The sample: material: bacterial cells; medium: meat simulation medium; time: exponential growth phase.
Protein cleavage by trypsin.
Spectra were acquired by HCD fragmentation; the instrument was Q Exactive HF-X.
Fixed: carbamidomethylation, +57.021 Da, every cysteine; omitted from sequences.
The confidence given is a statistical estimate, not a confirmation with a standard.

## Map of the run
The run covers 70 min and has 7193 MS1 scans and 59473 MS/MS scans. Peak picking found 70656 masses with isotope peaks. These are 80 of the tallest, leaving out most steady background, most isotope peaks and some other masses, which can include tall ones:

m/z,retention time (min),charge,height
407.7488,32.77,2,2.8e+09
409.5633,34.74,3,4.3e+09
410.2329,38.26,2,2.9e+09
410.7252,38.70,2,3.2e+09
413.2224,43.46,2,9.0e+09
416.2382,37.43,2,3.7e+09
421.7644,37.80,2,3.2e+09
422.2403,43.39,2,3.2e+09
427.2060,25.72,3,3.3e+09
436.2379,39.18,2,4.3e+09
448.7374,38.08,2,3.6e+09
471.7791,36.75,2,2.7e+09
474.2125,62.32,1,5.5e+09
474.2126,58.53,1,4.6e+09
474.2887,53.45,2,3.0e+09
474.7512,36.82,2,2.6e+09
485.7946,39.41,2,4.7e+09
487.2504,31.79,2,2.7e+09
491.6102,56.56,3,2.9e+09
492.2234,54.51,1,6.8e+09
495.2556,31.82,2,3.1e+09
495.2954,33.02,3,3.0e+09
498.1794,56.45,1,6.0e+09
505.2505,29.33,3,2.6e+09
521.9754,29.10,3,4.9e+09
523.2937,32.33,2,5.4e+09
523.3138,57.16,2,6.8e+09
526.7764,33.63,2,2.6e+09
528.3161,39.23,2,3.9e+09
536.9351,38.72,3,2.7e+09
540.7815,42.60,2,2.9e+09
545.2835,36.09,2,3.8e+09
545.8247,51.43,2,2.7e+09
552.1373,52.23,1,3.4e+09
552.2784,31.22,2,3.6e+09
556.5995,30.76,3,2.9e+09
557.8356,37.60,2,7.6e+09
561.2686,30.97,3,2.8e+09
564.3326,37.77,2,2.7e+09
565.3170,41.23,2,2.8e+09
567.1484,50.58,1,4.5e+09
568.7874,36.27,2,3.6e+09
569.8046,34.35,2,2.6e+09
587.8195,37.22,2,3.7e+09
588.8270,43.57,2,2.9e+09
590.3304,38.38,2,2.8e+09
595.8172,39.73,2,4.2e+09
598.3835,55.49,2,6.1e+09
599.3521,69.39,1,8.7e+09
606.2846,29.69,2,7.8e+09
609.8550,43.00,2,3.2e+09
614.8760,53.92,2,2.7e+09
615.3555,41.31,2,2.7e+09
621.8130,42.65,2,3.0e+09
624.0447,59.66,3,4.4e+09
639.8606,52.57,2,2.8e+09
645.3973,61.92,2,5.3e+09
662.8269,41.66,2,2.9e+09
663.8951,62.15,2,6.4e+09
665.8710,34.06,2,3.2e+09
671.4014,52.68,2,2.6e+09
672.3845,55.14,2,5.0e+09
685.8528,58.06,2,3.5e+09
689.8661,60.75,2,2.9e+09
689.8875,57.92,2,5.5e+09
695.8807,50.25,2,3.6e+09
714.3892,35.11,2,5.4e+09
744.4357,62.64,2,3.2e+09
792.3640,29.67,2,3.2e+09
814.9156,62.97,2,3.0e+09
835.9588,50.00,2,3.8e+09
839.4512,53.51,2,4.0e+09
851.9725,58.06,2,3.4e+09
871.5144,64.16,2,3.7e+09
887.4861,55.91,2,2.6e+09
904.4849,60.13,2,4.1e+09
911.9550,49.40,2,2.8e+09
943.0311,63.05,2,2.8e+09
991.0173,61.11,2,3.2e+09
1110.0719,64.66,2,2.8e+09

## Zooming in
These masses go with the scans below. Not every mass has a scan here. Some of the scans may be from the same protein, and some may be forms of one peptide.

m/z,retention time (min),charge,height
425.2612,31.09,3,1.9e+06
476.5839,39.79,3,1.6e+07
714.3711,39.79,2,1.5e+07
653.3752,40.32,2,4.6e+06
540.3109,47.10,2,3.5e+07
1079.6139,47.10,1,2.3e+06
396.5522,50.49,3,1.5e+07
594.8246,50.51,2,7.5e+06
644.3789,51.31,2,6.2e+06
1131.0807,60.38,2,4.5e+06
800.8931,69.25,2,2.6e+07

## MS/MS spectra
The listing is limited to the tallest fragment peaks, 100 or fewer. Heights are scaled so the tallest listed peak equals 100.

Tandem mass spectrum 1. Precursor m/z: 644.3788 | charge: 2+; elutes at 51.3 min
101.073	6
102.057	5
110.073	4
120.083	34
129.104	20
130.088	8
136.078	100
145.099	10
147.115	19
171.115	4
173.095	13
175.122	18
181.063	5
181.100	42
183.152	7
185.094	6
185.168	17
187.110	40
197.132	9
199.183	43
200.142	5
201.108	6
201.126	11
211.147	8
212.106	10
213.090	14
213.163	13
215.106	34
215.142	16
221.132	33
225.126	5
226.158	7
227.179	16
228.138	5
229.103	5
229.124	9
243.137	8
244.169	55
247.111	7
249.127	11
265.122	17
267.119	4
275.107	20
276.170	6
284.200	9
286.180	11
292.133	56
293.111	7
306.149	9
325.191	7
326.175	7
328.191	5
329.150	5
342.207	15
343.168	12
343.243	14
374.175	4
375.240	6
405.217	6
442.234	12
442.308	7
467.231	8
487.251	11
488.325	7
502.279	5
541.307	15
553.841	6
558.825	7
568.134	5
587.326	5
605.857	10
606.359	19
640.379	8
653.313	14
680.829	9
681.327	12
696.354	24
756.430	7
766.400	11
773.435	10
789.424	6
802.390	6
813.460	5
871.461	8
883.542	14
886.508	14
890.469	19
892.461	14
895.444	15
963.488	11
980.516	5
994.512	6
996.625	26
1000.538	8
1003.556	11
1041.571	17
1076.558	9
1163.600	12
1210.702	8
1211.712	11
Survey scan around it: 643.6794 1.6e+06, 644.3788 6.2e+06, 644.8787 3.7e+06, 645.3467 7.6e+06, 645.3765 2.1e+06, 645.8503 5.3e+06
Leading candidate: YQLNDVIVVPK
Reliability: confident, 99%
Not ruled out: none
From: Sugar-binding protein (CKN69_08870, A0A2R7ZVK7)
Ion assignments:
y1 147.115
y2 244.169
y3 343.243
y4 442.308
y8 883.542
y9 996.625
b2 292.133
b3 405.217
y1-H2O 129.104
y1-NH3 130.088
y2-H2O 226.158
y10-H2O^2 553.841
b2-NH3 275.107
internal-DVI 328.191
internal-NDV 329.150
internal-LND 343.168
internal-LNDV 442.234
imm Q 101.073
imm Y 136.078
Probably mixed in: EYVELWYER [z=2] - y1 175.122, y3 467.231, y4 653.313, y5 766.400, y6 895.444, y7 994.512

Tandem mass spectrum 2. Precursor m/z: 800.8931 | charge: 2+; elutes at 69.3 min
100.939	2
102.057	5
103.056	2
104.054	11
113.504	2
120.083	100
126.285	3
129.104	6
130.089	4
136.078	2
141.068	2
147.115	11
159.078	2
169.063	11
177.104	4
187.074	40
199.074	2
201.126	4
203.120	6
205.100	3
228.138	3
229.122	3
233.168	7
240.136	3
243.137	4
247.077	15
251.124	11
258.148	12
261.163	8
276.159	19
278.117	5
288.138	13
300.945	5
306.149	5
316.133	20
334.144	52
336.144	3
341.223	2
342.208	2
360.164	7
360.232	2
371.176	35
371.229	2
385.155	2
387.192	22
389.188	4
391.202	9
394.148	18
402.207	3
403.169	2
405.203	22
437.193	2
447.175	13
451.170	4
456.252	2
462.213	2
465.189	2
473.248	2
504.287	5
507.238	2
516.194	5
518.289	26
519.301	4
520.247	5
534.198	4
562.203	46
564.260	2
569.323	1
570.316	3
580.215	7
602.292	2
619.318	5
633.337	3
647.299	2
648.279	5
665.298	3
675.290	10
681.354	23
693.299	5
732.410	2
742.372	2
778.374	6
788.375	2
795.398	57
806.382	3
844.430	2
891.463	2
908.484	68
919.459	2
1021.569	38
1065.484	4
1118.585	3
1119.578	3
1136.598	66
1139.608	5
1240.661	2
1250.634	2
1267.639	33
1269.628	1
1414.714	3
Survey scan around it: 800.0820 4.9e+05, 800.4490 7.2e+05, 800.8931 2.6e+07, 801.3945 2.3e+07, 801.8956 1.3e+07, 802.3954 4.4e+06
Leading candidate: EGFMDLLNYLEEK
Reliability: confident, 99%
Not ruled out: none
From: HAD family phosphatase (CKN69_11885, A0A2R8A176)
Ion assignments:
y1 147.115
y2 276.159
y3 405.203
y4 518.289
y5 681.354
y6 795.398
y7 908.484
y8 1021.569
y9 1136.598
y10 1267.639
y11 1414.714
b2 187.074
b3 334.144
b4 465.189
b5 580.215
b6 693.299
b7 806.382
y1-H2O 129.104
y1-NH3 130.089
y2-H2O 258.148
y3-H2O 387.192
y6-NH3 778.374
y7-NH3 891.463
y9-H2O 1118.585
y9-NH3 1119.578
b2-H2O 169.063
b3-H2O 316.133
b4-H2O 447.175
b5-H2O 562.203
b6-H2O 675.290
b7-H2O 788.375
b9-H2O 1065.484
a1 102.057
a2 159.078
a3 306.149
a4 437.193
internal-GF-CO 177.104
internal-DL-CO 201.126
internal-GF 205.100
internal-LN 228.138
internal-DL 229.122
internal-LE 243.137
internal-MD 247.077
internal-NY 278.117
internal-GFM 336.144
internal-LLN 341.223
internal-DLL 342.208
internal-MDL 360.164
internal-LNY 391.202
internal-FMD 394.148
internal-GFMD 451.170
internal-DLLN 456.252
internal-MDLL 473.248
internal-LLNY 504.287
internal-NYLE 520.247
imm M 104.054
imm F 120.083
imm Y 136.078

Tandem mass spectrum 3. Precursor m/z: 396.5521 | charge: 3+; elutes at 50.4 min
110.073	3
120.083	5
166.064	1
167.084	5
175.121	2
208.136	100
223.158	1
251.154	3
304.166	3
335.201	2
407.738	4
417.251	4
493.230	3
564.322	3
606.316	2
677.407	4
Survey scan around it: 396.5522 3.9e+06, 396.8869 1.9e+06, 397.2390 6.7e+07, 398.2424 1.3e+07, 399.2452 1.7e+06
Leading candidate: EMIHLFIER
Reliability: confident, 99%
Not ruled out: none
From: HAD family phosphatase (CKN69_11885, A0A2R8A176)
Ion assignments:
y1 175.121
y2 304.166
y3 417.251
y4 564.322
y5 677.407
y6^2 407.738
b4-H2O 493.230
b5-H2O 606.316
imm H 110.073
imm F 120.083

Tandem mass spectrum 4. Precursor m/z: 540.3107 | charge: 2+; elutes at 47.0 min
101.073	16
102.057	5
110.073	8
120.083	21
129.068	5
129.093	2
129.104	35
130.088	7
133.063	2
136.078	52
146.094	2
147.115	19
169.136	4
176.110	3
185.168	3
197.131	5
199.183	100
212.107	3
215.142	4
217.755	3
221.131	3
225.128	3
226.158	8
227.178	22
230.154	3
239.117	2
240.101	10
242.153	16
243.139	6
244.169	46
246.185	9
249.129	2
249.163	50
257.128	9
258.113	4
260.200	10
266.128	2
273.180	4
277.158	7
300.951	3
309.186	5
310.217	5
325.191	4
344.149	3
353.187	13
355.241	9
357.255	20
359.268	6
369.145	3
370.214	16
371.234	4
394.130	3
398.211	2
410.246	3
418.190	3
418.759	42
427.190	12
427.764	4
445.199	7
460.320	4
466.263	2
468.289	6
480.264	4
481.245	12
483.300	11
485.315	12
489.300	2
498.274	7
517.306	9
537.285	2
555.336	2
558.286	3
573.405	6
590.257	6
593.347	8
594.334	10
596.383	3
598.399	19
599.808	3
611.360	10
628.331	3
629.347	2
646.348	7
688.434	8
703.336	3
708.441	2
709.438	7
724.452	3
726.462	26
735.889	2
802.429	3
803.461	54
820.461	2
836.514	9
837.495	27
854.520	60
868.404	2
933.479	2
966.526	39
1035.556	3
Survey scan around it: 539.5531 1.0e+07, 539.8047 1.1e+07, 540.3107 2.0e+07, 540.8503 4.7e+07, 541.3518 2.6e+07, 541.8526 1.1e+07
Leading candidate: IYDDLTIVK
Reliability: confident, 99%
Not ruled out: none
From: HAD family phosphatase (CKN69_11885, A0A2R8A176)
Ion assignments:
y1 147.115
y2 246.185
y3 359.268
y4 460.320
y5 573.405
y6 688.434
y7 803.461
y8 966.526
b2 277.158
y1-H2O 129.104
y1-NH3 130.088
b6-H2O 703.336
a2 249.163
internal-DDL 344.149
internal-YDD 394.130
internal-DDLT 445.199
imm Y 136.078
Probably mixed in: LIQQLQLPK [z=2] - b2 227.178, y2 244.169, b3 355.241, y3 357.255, b4 483.300, y4 485.315, b5 596.383, y5 598.399, y6 726.462, y7 854.520

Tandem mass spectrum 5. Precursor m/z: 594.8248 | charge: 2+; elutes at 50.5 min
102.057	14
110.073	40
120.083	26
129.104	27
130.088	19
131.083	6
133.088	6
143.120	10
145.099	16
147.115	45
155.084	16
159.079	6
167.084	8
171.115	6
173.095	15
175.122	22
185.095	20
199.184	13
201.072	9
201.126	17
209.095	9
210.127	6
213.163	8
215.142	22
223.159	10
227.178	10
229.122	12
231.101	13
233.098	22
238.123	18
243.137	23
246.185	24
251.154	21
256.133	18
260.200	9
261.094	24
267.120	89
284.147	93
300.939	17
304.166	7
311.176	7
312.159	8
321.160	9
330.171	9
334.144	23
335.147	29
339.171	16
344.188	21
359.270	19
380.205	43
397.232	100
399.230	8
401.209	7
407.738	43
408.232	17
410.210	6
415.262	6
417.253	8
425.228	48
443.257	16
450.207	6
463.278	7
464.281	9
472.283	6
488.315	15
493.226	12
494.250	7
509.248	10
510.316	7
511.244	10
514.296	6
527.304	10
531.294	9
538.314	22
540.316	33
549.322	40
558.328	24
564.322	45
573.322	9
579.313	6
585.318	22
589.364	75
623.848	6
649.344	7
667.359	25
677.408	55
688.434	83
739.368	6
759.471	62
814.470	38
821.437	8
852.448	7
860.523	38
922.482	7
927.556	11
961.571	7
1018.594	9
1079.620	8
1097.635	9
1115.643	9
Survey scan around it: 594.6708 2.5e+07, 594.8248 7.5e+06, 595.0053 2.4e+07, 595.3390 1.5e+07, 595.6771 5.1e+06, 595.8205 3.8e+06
Leading candidate: EMIHLFIER selected as M+1
Reliability: confident, 99%
Not ruled out: none
From: HAD family phosphatase (CKN69_11885, A0A2R8A176)
Ion assignments:
y1 175.122
y2 304.166
y3 417.253
y4 564.322
y5 677.408
y6 814.470
y6^2 407.738
y7 927.556
y7^2 464.281
b2 261.094
b4 511.244
b4-H2O 493.226
a1 102.057
a2 233.098
p-H2O^2 585.318
imm H 110.073
imm F 120.083

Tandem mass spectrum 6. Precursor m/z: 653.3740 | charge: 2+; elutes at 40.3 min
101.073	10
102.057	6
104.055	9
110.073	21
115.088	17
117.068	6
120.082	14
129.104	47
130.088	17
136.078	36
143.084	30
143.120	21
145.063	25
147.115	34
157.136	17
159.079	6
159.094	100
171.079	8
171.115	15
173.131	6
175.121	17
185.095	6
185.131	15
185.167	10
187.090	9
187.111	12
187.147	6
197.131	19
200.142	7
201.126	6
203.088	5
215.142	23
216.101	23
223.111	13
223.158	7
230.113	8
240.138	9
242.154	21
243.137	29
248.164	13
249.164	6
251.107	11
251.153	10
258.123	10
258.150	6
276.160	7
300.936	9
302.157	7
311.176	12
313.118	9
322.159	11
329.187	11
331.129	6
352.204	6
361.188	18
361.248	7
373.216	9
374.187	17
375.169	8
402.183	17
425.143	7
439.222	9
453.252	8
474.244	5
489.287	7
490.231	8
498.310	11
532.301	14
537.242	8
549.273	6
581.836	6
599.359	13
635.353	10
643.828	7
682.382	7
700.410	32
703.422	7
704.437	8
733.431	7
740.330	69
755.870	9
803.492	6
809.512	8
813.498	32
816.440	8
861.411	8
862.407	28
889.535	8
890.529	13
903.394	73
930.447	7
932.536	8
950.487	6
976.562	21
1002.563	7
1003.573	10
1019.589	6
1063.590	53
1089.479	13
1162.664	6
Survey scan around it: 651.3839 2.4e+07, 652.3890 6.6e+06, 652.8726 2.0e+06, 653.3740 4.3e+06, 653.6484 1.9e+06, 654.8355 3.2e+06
Leading candidate: AAVSYLTTHLTK selected as M+1
Reliability: confident, 99%
Not ruled out: none
From: Sugar-binding protein (CKN69_08870, A0A2R7ZVK7)
Ion assignments:
y1 147.115
y2 248.164
y3 361.248
y4 498.310
y5 599.359
y6 700.410
y7 813.498
y8 976.562
y9 1063.590
y9^2 532.301
y10 1162.664
y10^2 581.836
b2 143.084
b3 242.154
b4 329.187
y1-H2O 129.104
y1-NH3 130.088
b4-H2O 311.176
b5-H2O 474.244
a2 115.088
internal-AVS-H2O 240.138
internal-AVS 258.150
internal-THL 352.204
internal-LTTH 453.252
imm H 110.073
imm Y 136.078

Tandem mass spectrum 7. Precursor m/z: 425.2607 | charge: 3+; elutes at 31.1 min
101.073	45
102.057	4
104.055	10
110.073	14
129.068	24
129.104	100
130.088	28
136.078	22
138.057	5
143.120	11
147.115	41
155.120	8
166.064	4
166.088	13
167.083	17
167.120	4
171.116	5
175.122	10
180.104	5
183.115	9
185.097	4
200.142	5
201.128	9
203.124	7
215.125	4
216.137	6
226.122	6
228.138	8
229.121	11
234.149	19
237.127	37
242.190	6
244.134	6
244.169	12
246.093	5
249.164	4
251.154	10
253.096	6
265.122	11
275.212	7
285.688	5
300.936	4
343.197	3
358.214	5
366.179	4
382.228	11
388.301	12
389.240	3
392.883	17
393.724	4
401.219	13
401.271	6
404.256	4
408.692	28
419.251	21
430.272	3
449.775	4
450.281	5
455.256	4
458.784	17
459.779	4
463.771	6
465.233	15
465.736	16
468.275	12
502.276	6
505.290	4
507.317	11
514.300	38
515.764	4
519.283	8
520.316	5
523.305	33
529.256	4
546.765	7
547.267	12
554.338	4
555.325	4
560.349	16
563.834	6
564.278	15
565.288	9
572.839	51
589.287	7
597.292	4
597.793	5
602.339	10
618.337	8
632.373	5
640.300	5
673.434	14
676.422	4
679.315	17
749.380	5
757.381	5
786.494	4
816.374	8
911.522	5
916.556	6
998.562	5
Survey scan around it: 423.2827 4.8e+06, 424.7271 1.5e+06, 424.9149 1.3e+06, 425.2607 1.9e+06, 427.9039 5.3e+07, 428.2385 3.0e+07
Leading candidate: KMNISRPVISK selected as M+1
Reliability: confident, 99%
Not ruled out: none
From: Sugar-binding protein (CKN69_08870, A0A2R7ZVK7)
Ion assignments:
y1 147.115
y2 234.149
y7 786.494
y9^2 507.317
y10^2 572.839
y10^3 382.228
b8^2 463.771
b9^2 520.316
b10^2 563.834
y1-H2O 129.104
y1-NH3 130.088
y2-H2O 216.137
b8-NH3^2 455.256
b10-NH3^2 555.325
p-NH3^3 419.251
imm M 104.055

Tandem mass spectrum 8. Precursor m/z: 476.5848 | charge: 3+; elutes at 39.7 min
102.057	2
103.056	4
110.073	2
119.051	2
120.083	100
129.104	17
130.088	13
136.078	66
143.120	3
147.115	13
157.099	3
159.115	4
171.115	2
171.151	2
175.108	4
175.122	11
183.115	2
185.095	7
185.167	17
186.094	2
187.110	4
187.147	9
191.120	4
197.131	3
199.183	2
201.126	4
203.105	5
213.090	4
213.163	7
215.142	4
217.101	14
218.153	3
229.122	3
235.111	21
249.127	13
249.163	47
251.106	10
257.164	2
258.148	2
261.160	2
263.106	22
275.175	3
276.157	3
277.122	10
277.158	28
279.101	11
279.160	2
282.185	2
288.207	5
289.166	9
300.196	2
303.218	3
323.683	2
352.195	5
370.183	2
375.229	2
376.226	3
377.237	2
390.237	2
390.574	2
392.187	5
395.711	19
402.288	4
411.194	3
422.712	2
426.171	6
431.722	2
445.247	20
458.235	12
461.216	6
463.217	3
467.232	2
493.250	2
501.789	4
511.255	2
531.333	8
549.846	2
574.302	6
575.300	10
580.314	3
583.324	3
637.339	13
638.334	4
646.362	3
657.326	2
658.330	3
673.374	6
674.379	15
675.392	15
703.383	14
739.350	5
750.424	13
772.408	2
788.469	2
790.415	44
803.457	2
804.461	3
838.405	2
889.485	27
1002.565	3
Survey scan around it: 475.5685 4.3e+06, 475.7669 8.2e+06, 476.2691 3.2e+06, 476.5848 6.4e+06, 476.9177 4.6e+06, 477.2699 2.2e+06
Leading candidate: FDYIVSGDEVKR
Reliability: confident, 99%
Not ruled out: none
From: HAD family phosphatase (CKN69_11885, A0A2R8A176)
Ion assignments:
y1 175.122
y2 303.218
y3 402.288
y4 531.333
y5 646.362
y5^2 323.683
y6 703.383
y6^2 352.195
y7 790.415
y7^2 395.711
y8 889.485
y8^2 445.247
y9 1002.565
y9^2 501.789
y10^2 583.324
b2 263.106
b3 426.171
y4-H2O^2 257.164
y7-H2O 772.408
a2 235.111
internal-VS-CO 159.115
internal-IV-CO 185.167
internal-VS 187.110
internal-EV-CO 201.126
internal-IV 213.163
internal-EV 229.122
internal-DY-CO 251.106
internal-DY 279.101
internal-IVS-H2O 282.185
internal-IVS 300.196
internal-DYI 392.187
imm E 102.057
imm F 120.083
imm Y 136.078
Probably mixed in: YLVLGDNR [z=2] - b2 277.158, y2 289.166, b3 376.226, y4 461.216, y5 574.302, y6 673.374

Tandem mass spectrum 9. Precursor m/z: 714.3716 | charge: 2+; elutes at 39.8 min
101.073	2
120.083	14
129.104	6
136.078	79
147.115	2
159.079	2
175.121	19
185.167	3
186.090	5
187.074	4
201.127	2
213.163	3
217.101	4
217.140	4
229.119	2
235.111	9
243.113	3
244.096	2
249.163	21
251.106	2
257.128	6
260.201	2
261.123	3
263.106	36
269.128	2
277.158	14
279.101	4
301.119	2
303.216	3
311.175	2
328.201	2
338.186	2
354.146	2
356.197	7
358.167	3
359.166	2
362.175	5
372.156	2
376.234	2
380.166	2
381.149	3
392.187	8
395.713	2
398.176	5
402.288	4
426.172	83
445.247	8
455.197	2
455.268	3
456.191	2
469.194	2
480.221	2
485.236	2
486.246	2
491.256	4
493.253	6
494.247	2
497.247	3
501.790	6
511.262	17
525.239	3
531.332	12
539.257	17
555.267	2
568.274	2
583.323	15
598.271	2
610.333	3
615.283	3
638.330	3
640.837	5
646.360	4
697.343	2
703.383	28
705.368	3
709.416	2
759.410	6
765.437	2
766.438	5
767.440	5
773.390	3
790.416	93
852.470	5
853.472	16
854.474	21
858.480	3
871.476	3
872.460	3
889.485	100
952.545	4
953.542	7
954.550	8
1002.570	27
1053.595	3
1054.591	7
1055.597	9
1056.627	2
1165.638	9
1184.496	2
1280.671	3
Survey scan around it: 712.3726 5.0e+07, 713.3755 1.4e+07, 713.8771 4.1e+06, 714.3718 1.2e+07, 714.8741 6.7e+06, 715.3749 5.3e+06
Same neutral mass as scan 8, at another charge and at about the same time. Shared peaks include scan 8's y6, y7, y7^2, y8, y8^2, y9, y9^2 and y10^2.
Leading candidate: FDYIVSGDEVKR
Reliability: confident, 99%
Not ruled out: none
From: HAD family phosphatase (CKN69_11885, A0A2R8A176)
Ion assignments:
y1 175.121
y2 303.216
y3 402.288
y4 531.332
y5 646.360
y6 703.383
y7 790.416
y7^2 395.713
y8 889.485
y8^2 445.247
y9 1002.570
y9^2 501.790
y10 1165.638
y10^2 583.323
y11 1280.671
y11^2 640.837
b2 263.106
b3 426.172
b4 539.257
b5 638.330
y7-NH3 773.390
y8-H2O 871.476
y8-NH3 872.460
a2 235.111
a3 398.176
a4 511.262
a5 610.333
p-H2O^2 705.368
internal-IV-CO 185.167
internal-EV-CO 201.127
internal-IV 213.163
internal-EV 229.119
internal-YI-CO 249.163
internal-DY-CO 251.106
internal-YI 277.158
internal-DY 279.101
internal-DYI 392.187
internal-DYIV 491.256
imm F 120.083
imm Y 136.078

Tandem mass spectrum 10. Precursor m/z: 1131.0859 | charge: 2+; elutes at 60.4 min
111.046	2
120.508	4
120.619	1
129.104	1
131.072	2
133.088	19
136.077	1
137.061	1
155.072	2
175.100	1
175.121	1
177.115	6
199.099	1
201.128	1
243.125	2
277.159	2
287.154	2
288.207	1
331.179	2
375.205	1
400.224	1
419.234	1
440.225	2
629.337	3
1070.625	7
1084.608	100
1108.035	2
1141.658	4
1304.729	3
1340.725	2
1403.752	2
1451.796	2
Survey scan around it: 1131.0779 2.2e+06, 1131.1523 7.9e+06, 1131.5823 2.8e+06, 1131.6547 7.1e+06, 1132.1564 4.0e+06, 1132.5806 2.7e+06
Leading candidate: LSAQCSYFYAPALADTIELK
Reliability: probable, 90%
Not ruled out: none
From: Sugar-binding protein (CKN69_08870, A0A2R7ZVK7)
Ion assignments:
y10 1070.625
y11 1141.658
y12 1304.729
y13 1451.796
b2 201.128
b4 400.224
y1-H2O 129.104
imm Y 136.077

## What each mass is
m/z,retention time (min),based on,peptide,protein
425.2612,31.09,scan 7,KMNISRPVISK selected as M+1,Sugar-binding protein (A0A2R7ZVK7)
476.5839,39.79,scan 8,FDYIVSGDEVKR,HAD family phosphatase (A0A2R8A176)
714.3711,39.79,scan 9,FDYIVSGDEVKR,HAD family phosphatase (A0A2R8A176)
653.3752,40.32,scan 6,AAVSYLTTHLTK selected as M+1,Sugar-binding protein (A0A2R7ZVK7)
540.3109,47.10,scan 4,IYDDLTIVK,HAD family phosphatase (A0A2R8A176)
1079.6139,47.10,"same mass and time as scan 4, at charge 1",IYDDLTIVK,HAD family phosphatase (A0A2R8A176)
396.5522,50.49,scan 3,EMIHLFIER,HAD family phosphatase (A0A2R8A176)
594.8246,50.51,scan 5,EMIHLFIER selected as M+1,HAD family phosphatase (A0A2R8A176)
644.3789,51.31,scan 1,YQLNDVIVVPK,Sugar-binding protein (A0A2R7ZVK7)
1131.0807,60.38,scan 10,LSAQCSYFYAPALADTIELK,Sugar-binding protein (A0A2R7ZVK7)
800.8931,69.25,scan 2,EGFMDLLNYLEEK,HAD family phosphatase (A0A2R8A176)

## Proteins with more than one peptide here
- Scans 1, 6, 7 and 10: 4 peptides of Sugar-binding protein (CKN69_08870, A0A2R7ZVK7). These scans cover residues 30-40, 73-83, 99-110 and 166-185 of its 313 residues.
- Scans 2, 3, 4, 5, 8 and 9: 4 peptides of HAD family phosphatase (CKN69_11885, A0A2R8A176). These scans cover residues 91-103, 116-124, 131-142 and 204-212 of its 221 residues.